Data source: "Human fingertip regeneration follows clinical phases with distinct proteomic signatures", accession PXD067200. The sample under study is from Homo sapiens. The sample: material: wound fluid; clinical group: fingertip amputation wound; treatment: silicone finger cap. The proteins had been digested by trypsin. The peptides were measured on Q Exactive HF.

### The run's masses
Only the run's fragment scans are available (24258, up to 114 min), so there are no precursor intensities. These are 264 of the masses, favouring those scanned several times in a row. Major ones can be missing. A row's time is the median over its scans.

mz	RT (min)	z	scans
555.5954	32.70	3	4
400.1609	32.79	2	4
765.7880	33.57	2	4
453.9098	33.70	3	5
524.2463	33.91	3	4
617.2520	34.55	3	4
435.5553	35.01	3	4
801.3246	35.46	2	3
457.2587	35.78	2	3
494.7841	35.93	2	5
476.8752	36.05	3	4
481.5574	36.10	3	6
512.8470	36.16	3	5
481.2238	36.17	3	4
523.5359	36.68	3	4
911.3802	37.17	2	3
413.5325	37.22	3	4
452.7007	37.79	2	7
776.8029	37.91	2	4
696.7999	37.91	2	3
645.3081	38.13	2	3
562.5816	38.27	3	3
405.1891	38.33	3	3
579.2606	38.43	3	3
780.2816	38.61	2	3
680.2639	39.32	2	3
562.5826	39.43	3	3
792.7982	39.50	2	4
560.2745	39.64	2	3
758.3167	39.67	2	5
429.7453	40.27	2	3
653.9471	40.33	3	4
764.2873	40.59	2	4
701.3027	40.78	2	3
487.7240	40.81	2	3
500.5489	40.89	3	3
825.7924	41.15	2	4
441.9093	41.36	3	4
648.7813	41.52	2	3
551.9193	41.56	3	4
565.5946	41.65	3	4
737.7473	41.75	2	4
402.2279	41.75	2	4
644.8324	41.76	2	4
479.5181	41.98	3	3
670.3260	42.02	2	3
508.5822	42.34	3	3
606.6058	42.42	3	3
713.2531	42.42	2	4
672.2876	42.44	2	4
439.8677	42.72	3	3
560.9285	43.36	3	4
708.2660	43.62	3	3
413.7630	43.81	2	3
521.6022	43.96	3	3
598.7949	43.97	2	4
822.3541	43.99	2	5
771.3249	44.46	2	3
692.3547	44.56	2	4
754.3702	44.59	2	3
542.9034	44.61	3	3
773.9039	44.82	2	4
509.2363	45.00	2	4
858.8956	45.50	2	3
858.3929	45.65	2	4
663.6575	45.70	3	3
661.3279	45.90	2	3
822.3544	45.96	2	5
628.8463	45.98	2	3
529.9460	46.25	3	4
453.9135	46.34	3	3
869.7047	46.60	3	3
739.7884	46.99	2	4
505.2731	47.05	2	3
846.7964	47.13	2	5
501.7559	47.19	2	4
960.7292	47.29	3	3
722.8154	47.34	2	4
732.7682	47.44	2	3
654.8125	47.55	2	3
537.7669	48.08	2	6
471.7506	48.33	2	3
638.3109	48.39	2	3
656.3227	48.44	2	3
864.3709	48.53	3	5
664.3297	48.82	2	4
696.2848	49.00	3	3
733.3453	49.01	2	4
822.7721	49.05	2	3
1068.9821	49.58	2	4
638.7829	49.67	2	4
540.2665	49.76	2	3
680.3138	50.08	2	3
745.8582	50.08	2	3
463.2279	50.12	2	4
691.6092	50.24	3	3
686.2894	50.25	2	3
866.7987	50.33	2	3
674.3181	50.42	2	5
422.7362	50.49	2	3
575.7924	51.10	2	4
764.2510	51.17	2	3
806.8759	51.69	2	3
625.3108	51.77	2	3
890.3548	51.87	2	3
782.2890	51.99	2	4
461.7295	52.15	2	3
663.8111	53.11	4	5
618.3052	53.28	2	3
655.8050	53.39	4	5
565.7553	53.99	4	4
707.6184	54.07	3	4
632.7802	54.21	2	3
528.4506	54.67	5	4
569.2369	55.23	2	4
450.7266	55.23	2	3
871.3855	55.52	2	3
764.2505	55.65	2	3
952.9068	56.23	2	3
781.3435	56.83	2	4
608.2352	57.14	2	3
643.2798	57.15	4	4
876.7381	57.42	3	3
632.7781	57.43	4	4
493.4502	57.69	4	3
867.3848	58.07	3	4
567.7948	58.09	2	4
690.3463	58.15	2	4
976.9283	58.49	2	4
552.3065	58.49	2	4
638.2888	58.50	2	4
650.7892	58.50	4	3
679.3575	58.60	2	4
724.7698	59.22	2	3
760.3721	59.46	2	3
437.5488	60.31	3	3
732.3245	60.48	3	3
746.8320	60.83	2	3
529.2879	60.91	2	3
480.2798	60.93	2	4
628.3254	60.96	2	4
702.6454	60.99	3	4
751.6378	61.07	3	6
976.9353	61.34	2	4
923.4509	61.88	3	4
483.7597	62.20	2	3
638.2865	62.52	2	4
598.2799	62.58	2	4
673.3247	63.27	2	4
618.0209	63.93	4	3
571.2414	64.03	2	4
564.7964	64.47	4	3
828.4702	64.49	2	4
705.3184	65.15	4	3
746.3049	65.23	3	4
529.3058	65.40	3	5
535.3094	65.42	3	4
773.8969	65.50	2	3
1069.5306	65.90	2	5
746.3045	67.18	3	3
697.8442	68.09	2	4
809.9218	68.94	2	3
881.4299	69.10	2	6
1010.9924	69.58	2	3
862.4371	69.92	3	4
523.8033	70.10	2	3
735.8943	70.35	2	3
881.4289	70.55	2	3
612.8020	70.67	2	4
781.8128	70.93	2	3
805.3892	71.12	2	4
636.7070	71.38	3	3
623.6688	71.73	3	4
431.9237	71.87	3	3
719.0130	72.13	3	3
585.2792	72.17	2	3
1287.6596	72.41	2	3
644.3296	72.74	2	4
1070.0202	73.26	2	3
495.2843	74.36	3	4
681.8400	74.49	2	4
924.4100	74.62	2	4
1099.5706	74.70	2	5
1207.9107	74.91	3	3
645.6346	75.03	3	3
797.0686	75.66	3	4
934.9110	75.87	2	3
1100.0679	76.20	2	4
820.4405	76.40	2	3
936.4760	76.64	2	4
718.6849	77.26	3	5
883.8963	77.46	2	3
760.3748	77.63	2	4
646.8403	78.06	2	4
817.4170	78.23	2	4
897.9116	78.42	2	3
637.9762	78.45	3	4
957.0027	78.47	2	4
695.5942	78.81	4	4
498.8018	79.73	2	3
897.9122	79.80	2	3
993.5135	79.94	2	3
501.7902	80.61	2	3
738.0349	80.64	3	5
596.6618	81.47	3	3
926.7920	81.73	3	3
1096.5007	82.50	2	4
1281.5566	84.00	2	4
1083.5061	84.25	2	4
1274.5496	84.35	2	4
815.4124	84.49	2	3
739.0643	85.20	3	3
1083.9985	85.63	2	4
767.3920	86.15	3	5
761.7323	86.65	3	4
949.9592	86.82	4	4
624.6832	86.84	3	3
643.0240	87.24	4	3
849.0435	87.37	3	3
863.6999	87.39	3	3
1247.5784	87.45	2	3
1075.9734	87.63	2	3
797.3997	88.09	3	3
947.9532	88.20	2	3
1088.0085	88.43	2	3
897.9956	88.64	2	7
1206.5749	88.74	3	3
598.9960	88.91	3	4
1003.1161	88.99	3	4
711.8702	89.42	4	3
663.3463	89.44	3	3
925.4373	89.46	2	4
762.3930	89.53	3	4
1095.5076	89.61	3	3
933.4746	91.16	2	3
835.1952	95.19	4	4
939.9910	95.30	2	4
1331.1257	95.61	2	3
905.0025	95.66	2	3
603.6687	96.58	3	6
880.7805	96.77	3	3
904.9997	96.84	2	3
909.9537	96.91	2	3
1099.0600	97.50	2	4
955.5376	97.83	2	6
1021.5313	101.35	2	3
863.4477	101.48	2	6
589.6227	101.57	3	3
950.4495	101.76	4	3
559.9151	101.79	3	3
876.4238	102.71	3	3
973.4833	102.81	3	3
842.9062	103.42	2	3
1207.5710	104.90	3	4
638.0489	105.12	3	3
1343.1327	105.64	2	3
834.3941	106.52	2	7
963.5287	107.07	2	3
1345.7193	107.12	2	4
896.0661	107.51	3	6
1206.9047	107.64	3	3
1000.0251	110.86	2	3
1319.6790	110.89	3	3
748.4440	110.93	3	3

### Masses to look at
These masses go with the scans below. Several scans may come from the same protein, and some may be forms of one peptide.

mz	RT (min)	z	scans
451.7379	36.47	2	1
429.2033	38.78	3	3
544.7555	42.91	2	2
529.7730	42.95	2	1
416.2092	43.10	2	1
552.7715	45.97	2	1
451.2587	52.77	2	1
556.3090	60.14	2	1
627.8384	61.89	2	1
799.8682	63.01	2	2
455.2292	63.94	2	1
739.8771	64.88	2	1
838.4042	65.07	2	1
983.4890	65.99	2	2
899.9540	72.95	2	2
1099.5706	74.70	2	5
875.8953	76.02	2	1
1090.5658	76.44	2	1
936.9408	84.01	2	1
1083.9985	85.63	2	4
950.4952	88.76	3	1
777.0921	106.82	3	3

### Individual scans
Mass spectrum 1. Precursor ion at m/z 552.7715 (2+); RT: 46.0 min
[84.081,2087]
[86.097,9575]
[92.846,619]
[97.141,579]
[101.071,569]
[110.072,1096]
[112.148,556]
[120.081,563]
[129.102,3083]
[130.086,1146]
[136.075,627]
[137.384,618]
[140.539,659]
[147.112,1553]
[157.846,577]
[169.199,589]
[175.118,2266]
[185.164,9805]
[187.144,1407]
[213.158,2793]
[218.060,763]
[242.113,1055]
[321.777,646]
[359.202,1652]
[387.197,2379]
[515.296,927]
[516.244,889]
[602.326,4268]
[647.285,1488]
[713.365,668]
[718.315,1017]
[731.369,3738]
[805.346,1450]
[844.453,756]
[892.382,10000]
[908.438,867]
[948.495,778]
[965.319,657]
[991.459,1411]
Identified fragments: 892.382: y8, 185.164: a2, 86.097: immonium L/I, 213.158: b2, 387.197: y3, 175.118: y1, 647.285: y5, 805.346: y7, 991.459: y9, 718.315: y6, 516.244: y4
ID: IVSSAMEPDR [99%]

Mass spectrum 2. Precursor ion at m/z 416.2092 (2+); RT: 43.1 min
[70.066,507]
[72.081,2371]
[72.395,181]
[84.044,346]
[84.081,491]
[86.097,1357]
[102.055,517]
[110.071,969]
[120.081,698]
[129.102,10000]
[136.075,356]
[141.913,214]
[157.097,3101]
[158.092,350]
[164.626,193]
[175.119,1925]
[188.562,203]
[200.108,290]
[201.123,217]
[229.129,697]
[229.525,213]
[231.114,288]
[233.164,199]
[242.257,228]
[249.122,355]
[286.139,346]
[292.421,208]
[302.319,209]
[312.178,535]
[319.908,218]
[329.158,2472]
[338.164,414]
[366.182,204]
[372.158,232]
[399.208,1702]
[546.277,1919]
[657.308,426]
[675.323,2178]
Identified fragments: 129.102: a2, 157.097: b2, 329.158: b6++, 72.081: immonium V, 675.323: y5, 175.119: y1, 546.277: y4, 399.208: y3, 110.071: immonium H, 120.081: immonium F, 312.178: y2, 102.055: immonium E, 657.308: b6, 338.164: y5++, 158.092: y1-NH3, 84.044: immonium E-H2O, 286.139: b3
ID: GVEFSHR [95%]

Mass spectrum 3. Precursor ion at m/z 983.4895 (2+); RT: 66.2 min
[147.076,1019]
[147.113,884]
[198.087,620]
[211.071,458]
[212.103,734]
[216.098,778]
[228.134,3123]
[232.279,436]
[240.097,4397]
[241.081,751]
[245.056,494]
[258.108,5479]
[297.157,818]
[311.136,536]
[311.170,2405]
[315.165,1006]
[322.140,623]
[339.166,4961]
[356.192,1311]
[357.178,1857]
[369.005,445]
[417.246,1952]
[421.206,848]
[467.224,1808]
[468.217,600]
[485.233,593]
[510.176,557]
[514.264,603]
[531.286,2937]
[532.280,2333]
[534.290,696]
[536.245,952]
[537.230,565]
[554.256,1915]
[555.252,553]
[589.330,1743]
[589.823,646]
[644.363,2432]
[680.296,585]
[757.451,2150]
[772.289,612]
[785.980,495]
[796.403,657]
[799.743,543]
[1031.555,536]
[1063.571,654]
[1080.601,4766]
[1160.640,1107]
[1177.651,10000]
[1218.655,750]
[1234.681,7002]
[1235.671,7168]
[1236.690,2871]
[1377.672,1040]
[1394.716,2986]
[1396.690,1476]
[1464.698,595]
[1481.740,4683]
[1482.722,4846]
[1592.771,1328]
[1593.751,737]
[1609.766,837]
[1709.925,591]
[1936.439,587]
Identified fragments: 1177.651: y11, 1234.681: y12, 258.108: b2, 339.166: b3-H2O, 1080.601: y10, 1481.740: y14, 240.097: b2-H2O, 228.134: internal QV, 1394.716: y13, 531.286: y5, 644.363: y6, 757.451: y7, 417.246: y4, 554.256: b5-H2O, 357.178: b3, 467.224: b4-H2O, 589.330: y11++, 1592.771: y15-NH3, 356.192: internal QVQ, 1160.640: y11-NH3, 1377.672: y13-NH3, 315.165: internal VQS, 147.113: y1, 421.206: internal PPPE, 297.157: internal VQS-H2O, 216.098: internal QS, 241.081: b2-NH3, 534.290: internal PPPEL, 796.403: y15-H2O++, 1063.571: y10-NH3, 198.087: internal QS-H2O, 772.289: b7-NH3, 514.264: y5-NH3, 468.217: b4-NH3, 1464.698: y14-NH3, 485.233: b4
ID: EQVQSC[Carbamidomethyl]GPPPELLNGNVK [99%]

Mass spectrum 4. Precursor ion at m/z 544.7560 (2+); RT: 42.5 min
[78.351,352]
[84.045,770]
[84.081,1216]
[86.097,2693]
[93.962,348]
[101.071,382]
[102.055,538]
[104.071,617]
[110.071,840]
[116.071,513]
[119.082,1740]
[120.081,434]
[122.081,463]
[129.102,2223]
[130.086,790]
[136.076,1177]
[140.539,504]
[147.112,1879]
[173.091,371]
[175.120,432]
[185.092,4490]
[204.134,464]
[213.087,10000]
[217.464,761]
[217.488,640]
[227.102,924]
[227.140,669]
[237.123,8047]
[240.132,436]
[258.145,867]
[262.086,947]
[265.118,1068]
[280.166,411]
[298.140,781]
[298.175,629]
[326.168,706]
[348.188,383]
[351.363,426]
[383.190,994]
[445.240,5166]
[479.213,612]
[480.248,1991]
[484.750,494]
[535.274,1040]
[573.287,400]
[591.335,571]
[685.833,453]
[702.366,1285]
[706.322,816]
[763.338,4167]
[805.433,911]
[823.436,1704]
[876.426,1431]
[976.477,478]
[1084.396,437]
Identified fragments: 213.087: b2, 445.240: y5, 185.092: a2, 763.338: y8, 86.097: immonium L/I, 129.102: y1-H2O, 147.112: y1, 876.426: y9, 84.081: immonium K-NH3, 383.190: b4, 262.086: internal C[Carbamidomethyl]T, 706.322: y7, 130.086: y1-NH3, 326.168: b3, 298.175: a3, 204.134: y2, 348.188: y4
ID: [Delta:H(2)C(2)]-ADIGC[Carbamidomethyl]TPGSGK [85%]

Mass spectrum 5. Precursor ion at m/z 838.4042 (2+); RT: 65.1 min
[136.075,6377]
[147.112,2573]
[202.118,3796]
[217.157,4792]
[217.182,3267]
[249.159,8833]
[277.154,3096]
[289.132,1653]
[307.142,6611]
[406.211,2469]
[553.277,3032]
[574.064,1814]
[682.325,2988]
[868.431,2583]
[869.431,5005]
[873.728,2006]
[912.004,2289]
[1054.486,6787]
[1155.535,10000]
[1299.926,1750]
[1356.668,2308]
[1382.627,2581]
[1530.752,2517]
Identified fragments: 1155.535: y10, 249.159: a2, 1054.486: y9, 307.142: y2, 136.075: immonium Y, 869.431: y7 M+1, 277.154: b2, 553.277: y4, 682.325: y5, 868.431: y7, 147.112: y1, 406.211: y3, 289.132: y2-H2O
ID: LYSRTGESVEFVC[Carbamidomethyl]K selected as M+1 [90%]

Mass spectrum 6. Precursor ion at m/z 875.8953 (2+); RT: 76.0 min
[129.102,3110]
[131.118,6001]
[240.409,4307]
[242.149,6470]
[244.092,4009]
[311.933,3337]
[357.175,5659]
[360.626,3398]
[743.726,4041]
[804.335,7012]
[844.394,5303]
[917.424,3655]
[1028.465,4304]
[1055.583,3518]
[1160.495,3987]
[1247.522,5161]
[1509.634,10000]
Identified fragments: 1509.634: y12, 804.335: y6, 242.149: b2, 357.175: b3, 1247.522: y10, 1028.465: y8-NH3, 244.092: internal QD, 1160.495: y9, 917.424: y7, 129.102: y1-H2O
ID: LQDFSDQLSDYYEK [90%]

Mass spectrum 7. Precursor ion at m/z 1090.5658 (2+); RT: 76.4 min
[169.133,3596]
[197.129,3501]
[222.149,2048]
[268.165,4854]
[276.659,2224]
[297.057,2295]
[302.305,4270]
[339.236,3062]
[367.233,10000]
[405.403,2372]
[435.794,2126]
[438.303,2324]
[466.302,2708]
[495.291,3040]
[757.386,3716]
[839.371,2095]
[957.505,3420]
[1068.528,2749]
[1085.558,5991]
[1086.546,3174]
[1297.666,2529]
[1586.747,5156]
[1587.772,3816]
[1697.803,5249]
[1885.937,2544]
Identified fragments: 367.233: b4, 1085.558: y11, 1697.803: y17-NH3, 1586.747: y16, 268.165: internal PVA, 757.386: y8, 169.133: a2, 197.129: b2, 957.505: y10, 495.291: internal PVAVQ, 1068.528: y11-NH3, 466.302: b5
ID: VPVAVQGEDTVQSLTQGD[Dehydrated]GVAK [20%]; else VPVAVQGEDTVQSLT[Dehydrated]QGDGVAK [15%]
These differ only in where the modification sits.

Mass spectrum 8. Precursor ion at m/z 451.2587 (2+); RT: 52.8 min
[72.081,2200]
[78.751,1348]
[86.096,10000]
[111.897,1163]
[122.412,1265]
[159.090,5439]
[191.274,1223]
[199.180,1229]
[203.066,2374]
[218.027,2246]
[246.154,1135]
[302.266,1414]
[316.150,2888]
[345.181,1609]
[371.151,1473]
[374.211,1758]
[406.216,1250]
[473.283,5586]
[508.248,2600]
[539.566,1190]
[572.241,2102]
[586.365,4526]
Identified fragments: 86.096: immonium L/I, 473.283: y4, 586.365: y5, 316.150: b3, 203.066: b2, 246.154: y2
ID: DSLLNIAR [98%]

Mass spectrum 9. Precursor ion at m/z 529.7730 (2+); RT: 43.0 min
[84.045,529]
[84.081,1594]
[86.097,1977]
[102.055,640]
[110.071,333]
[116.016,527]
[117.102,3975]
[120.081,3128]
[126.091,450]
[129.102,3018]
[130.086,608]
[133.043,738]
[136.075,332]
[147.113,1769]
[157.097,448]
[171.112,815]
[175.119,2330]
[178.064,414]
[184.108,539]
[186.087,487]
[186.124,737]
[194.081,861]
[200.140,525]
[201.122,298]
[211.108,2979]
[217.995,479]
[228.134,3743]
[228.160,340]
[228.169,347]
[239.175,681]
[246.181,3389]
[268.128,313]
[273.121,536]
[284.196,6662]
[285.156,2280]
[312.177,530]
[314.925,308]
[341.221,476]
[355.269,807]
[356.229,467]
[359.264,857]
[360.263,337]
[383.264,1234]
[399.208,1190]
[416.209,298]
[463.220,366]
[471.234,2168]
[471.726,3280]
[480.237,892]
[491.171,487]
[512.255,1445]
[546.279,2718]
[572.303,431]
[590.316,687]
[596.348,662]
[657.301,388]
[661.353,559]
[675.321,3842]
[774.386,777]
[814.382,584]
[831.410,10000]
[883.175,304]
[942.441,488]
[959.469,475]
Against scan 2, the neutral mass is about 227.13 Da heavier. The peaks in common include scan 2's y1, y2, y3, y4 and y5.
Identified fragments: 831.410: y7, 675.321: y5, 228.134: b2, 471.726: y8-NH3++, 120.081: immonium F, 129.102: internal GV-CO, 211.108: b2-NH3, 546.279: y4, 175.119: y1, 285.156: b3, 471.234: y8-H2O++, 399.208: y3, 480.237: y8++, 774.386: y6, 102.055: immonium E, 814.382: y7-NH3, 312.177: y2, 84.045: immonium E-H2O, 200.140: a2, 942.441: y8-NH3, 186.087: internal QG, 959.469: y8, 157.097: internal GV, 463.220: internal VEFS, 110.071: immonium H, 268.128: b3-NH3, 416.209: y7++
ID: VQGVEFSHR [99%]

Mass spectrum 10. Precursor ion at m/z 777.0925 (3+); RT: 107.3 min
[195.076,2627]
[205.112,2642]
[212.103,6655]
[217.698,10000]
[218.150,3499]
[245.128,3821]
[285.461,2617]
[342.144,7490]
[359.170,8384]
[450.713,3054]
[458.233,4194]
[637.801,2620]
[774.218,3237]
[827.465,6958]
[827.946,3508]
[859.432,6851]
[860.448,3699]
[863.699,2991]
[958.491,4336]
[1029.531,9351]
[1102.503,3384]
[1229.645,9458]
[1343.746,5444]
Identified fragments: 1229.645: y11, 1029.531: y9, 359.170: b3, 342.144: b3-NH3, 827.465: y15++, 859.432: y7, 212.103: b2, 958.491: y8, 458.233: b4, 245.128: internal PF, 218.150: y2, 195.076: b2-NH3
ID: NPFVFAPTLLTVAVHFEEVAK [90%]

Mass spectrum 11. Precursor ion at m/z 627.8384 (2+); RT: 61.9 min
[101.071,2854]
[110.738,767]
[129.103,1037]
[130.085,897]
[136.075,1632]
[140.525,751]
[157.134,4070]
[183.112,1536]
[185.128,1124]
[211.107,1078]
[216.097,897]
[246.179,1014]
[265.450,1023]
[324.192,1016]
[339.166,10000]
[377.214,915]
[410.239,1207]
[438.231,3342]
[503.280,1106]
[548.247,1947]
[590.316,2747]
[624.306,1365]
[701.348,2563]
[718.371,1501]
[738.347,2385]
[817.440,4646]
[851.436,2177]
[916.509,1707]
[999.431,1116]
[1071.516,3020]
Identified fragments: 339.166: b3, 817.440: y8, 438.231: b4, 101.071: immonium Q, 916.509: y9, 183.112: a2, 624.306: b6, 410.239: a4, 211.107: b2, 129.103: y1-H2O, 130.085: y1-NH3
ID: [Gln->pyro-Glu]-QVQVEGLSGNIK [90%]

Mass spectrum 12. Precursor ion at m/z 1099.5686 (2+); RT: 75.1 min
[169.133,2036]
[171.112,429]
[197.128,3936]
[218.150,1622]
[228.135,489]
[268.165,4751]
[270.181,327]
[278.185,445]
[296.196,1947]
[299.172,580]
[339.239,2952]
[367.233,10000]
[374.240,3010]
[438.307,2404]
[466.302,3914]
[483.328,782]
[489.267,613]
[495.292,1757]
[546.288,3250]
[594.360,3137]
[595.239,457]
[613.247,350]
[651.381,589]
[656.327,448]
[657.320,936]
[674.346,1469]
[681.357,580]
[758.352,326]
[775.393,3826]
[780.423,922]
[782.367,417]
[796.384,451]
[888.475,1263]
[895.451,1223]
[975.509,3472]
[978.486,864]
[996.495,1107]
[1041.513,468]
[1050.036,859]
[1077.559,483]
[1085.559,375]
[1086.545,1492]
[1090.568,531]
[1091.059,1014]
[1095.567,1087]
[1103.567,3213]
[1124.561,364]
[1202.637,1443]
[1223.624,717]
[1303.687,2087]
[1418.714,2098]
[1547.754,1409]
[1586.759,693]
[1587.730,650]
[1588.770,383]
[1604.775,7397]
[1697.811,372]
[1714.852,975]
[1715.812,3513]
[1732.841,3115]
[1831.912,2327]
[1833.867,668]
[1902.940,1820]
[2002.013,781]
Identified fragments: 367.233: b4, 1604.775: y16, 268.165: internal PVA, 197.128: b2, 466.302: b5, 775.393: y8, 1715.812: y17-NH3, 975.509: y10, 546.288: y6, 1103.567: y11, 594.360: b6, 1732.841: y17, 374.240: y4, 339.239: a4, 438.307: a5, 1831.912: y18, 1418.714: y14, 1303.687: y13, 169.133: a2, 296.196: b3, 1902.940: y19, 495.292: internal PVAVQ, 218.150: y2, 1086.545: y11-NH3, 674.346: y7, 1202.637: y12, 1547.754: y15, 888.475: y9, 895.451: b9, 996.495: b10, 1095.567: b11, 1091.059: parent-NH3++, 657.320: y7-NH3, 780.423: b8, 978.486: b10-H2O, 1050.036: y21++, 2002.013: y20, 1223.624: b12, 1586.759: y16-H2O, 489.267: y5, 651.381: b7, 299.172: internal AVQ, 1090.568: parent-H2O++, 228.135: internal VQ, 1077.559: b11-H2O, 1041.513: y21-NH3++, 278.185: b3-H2O, 171.112: internal VA, 1085.559: y11-H2O, 270.181: internal VAV
ID: VPVAVQGEDTVQSLTQGDGVAK [99%]

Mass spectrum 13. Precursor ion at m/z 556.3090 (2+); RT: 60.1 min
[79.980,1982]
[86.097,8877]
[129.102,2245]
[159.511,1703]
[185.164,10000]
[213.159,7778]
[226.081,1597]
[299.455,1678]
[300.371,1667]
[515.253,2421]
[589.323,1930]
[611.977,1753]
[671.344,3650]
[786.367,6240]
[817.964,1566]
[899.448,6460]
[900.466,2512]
Identified fragments: 185.164: a2, 86.097: immonium L/I, 213.159: b2, 899.448: y8, 786.367: y7, 671.344: y6, 515.253: y4
ID: VLLDGVQ[Deamidated]NPR [55%]; else VLLDGVQN[Deamidated]PR [30%]
These differ only in where the modification sits.

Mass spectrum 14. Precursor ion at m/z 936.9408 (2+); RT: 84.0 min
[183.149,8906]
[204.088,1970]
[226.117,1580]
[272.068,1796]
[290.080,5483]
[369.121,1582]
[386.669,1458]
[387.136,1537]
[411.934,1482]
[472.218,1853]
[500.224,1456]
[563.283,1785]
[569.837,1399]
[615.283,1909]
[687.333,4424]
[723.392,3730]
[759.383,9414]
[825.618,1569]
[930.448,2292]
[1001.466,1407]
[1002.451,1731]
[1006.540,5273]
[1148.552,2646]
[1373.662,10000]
Identified fragments: 1373.662: y12, 759.383: y6, 290.080: b2, 687.333: y12++, 1148.552: y10, 930.448: y8, 615.283: internal PQFAGN, 272.068: b2-H2O, 369.121: b3-H2O, 226.117: internal PQ, 387.136: b3
ID: EC[Carbamidomethyl]PIPQFAGNPPMTWK [90%]

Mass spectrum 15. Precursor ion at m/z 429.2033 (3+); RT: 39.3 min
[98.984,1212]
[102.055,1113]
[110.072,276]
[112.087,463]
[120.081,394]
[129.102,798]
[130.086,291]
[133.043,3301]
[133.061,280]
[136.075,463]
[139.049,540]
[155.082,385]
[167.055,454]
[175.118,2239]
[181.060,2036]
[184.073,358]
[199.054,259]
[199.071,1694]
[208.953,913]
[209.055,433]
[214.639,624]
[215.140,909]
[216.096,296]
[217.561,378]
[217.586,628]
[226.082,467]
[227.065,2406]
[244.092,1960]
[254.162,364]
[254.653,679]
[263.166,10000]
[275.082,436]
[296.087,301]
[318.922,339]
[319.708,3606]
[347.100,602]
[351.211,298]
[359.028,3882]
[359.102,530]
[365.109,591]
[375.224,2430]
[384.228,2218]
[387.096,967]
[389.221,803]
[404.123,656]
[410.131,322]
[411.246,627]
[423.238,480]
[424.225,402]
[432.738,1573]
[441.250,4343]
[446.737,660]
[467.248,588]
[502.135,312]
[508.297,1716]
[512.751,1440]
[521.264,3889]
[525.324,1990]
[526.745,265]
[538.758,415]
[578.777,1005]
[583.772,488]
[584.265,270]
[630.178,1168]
Identified fragments: 263.166: y4++, 441.250: y7++, 521.264: y8++, 319.708: y5++, 133.043: immonium C(cam), 375.224: y6-H2O++, 227.065: b2-H2O, 175.118: y1, 384.228: y6++, 525.324: y4, 244.092: internal NE, 508.297: y4-NH3, 432.738: y7-NH3++, 512.751: y8-NH3++, 630.178: b5-H2O, 102.055: a1, 578.777: y9++, 387.096: b3-H2O, 254.653: y4-NH3++, 404.123: internal C[Carbamidomethyl]NE, 411.246: y3-NH3, 214.639: y3++, 226.082: internal NE-H2O, 112.087: immonium R-NH3, 275.082: internal C[Carbamidomethyl]N, 254.162: internal PR, 351.211: internal PPR, 216.096: internal NE-CO
ID: EDC[Carbamidomethyl]NELPPRR [99%]

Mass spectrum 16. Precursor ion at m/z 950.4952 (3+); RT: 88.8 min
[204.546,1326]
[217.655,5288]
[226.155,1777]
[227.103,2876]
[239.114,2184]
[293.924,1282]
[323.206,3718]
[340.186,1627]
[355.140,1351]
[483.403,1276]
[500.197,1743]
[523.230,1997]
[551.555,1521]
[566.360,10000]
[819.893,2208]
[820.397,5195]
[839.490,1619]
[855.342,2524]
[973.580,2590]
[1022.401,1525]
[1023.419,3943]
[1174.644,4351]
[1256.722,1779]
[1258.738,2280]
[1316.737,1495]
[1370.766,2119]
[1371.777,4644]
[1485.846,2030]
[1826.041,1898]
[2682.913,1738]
Identified fragments: nothing assigned
ID: not identified

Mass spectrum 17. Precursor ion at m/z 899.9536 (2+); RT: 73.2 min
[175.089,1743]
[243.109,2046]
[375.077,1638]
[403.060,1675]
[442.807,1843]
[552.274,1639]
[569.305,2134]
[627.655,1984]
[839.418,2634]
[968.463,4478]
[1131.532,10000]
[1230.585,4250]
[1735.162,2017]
Identified fragments: 1131.532: y10, 968.463: y9, 1230.585: y11, 839.418: y8, 569.305: b5, 243.109: internal NQ, 552.274: b5-NH3
ID: VNQNLVYESGSLNFSK [90%]

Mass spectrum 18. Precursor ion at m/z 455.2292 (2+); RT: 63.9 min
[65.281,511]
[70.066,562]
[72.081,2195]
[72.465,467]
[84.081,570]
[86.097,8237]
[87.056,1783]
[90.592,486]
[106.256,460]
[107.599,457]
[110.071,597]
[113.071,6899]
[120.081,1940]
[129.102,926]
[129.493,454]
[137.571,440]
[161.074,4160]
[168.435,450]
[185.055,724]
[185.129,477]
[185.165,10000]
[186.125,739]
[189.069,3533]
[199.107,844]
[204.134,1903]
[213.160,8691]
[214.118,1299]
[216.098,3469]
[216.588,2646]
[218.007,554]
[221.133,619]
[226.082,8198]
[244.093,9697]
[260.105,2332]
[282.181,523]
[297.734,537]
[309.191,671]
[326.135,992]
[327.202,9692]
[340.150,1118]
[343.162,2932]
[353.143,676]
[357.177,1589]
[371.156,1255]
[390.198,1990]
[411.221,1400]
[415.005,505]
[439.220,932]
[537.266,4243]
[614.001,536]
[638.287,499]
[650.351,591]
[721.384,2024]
Identified fragments: 244.093: internal GEG, 86.097: immonium L/I, 226.082: internal GEG-H2O, 537.266: y5, 161.074: a2, 189.069: b2, 260.105: b3, 721.384: y7, 390.198: y4, 120.081: immonium F, 204.134: y2, 129.102: y1-H2O, 186.125: y2-H2O, 650.351: y6, 84.081: immonium K-NH3
ID: GMALFGEGK [99%]

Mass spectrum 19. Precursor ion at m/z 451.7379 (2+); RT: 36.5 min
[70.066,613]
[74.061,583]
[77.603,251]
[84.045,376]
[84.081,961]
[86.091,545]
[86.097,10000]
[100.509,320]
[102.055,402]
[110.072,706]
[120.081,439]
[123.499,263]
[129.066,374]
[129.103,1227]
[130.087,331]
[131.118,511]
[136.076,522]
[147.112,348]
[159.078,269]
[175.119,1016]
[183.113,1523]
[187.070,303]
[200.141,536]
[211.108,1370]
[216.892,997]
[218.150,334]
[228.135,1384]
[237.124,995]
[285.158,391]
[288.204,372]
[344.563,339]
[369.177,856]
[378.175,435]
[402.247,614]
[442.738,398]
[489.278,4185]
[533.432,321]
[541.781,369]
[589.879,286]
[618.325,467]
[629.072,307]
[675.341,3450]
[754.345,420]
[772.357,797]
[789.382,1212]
Identified fragments: 86.097: immonium L/I, 489.278: y4, 675.341: y6, 228.135: b2, 211.108: b2-NH3, 789.382: y7, 175.119: y1, 772.357: y7-NH3, 402.247: y3, 200.141: a2, 618.325: y5, 102.055: immonium E, 442.738: parent-H2O++, 285.158: b3, 84.045: immonium E-H2O, 288.204: y2, 187.070: internal GE, 159.078: internal GE-CO
ID: LNGESNLR [99%]

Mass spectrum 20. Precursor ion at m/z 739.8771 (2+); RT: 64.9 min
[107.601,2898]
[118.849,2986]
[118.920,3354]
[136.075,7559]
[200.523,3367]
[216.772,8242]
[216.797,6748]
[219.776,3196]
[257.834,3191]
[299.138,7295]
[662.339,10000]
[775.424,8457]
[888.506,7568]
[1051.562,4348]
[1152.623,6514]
Identified fragments: 662.339: y5, 775.424: y6, 888.506: y7, 136.075: immonium Y, 299.138: a2, 1152.623: y9, 1051.562: y8
ID: YYTYLIMNK[Carbamidomethyl]GR [70%]; else YYTYLIM[Carbamidomethyl]NKGR [5%]
These differ only in where the modification sits.

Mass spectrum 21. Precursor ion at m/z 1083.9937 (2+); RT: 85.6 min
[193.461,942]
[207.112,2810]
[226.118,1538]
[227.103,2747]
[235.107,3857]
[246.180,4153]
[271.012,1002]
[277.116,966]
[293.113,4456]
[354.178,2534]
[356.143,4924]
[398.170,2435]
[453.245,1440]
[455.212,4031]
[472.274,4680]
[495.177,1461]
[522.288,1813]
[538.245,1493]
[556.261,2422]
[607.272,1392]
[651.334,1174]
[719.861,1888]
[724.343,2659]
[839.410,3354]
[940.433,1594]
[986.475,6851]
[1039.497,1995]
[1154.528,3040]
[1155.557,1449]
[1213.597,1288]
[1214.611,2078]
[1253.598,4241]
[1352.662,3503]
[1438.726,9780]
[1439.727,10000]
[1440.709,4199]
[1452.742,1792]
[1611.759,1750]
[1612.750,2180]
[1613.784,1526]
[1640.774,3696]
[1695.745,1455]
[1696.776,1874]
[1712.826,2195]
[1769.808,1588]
Identified fragments: 1439.727: y12 M+1, 1438.726: y12, 986.475: y8, 246.180: y2, 235.107: b2, 1640.774: y14, 839.410: y7, 207.112: a2, 354.178: internal PQQ, 398.170: b3, 719.861: y12++, 522.288: y4, 1769.808: y15, 453.245: internal PQQV, 1213.597: y10, 651.334: y5
ID: AYYEN[Deamidated]SPQQVFSTEFEVK [99%]

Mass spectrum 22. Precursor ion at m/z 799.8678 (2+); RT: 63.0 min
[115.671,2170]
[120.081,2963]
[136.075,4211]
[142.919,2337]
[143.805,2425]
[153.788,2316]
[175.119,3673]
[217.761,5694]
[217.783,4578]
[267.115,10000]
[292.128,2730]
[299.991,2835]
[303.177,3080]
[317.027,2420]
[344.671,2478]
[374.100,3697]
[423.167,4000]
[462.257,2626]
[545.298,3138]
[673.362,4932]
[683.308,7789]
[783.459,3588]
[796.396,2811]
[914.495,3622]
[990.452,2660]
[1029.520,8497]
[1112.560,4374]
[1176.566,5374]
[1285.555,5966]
Identified fragments: 267.115: a2, 1029.520: y8, 1176.566: y9, 673.362: y5, 1112.560: y9-CH4SO, 136.075: immonium Y, 423.167: b3, 175.119: y1, 914.495: y7, 545.298: y4, 303.177: y2, 292.128: internal YQ
ID: MYQM[Oxidation]DIQQELQR [99%]

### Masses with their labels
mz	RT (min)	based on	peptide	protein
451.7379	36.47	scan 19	LNGESNLR	APOB
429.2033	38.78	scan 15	EDC[Carbamidomethyl]NELPPRR	CFH
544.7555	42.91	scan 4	[Delta:H(2)C(2)]-ADIGC[Carbamidomethyl]TPGSGK	C3
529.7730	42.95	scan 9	VQGVEFSHR	APOB
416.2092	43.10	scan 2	GVEFSHR	APOB
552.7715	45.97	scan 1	IVSSAMEPDR	CFH
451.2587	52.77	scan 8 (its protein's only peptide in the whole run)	DSLLNIAR	ANKRD36B (rests on one peptide)
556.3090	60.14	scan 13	VLLDGVQ[Deamidated]NPR (site uncertain)	C3
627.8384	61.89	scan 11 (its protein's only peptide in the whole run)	[Gln->pyro-Glu]-QVQVEGLSGNIK	GRIA2 (rests on one peptide)
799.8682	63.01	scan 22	MYQM[Oxidation]DIQQELQR	APOB
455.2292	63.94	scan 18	GMALFGEGK	APOB
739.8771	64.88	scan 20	YYTYLIMNK[Carbamidomethyl]GR (uncertain)	C3, if the peptide is right
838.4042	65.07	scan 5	LYSRTGESVEFVC[Carbamidomethyl]K selected as M+1	CFH
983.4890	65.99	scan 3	EQVQSC[Carbamidomethyl]GPPPELLNGNVK	CFH
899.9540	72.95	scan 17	VNQNLVYESGSLNFSK	APOB
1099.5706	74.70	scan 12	VPVAVQGEDTVQSLTQGDGVAK	C3
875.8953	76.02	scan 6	LQDFSDQLSDYYEK	APOB
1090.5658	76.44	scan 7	VPVAVQGEDTVQSLTQGD[Dehydrated]GVAK (only a guess)	C3, if the peptide is right
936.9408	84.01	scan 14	EC[Carbamidomethyl]PIPQFAGNPPMTWK	CYBB
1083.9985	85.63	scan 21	AYYEN[Deamidated]SPQQVFSTEFEVK	C3
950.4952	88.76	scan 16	unassigned	-
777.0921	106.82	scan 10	NPFVFAPTLLTVAVHFEEVAK	AFM

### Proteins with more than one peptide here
- Scans 1, 3, 5 and 15: 4 peptides of Complement factor H (CFH, P08603). These scans cover residues 19-28, 157-166, 625-642 and 1189-1202 of its 1231 residues.
- Scans 2, 6, 9, 17, 18, 19 and 22: 7 peptides of Apolipoprotein B-100 (APOB, P04114). These scans cover residues 1514-1521, 1859-1867, 2523-2534, 2970-2985, 3006-3014 and 4499-4512 of its 4563 residues.
- Scans 4, 12, 13 and 21: 4 peptides of Complement C3 (C3, P01024). These scans cover residues 208-225, 306-315, 387-408 and 623-633 of its 1663 residues. Scans 7 and 20 may belong here too.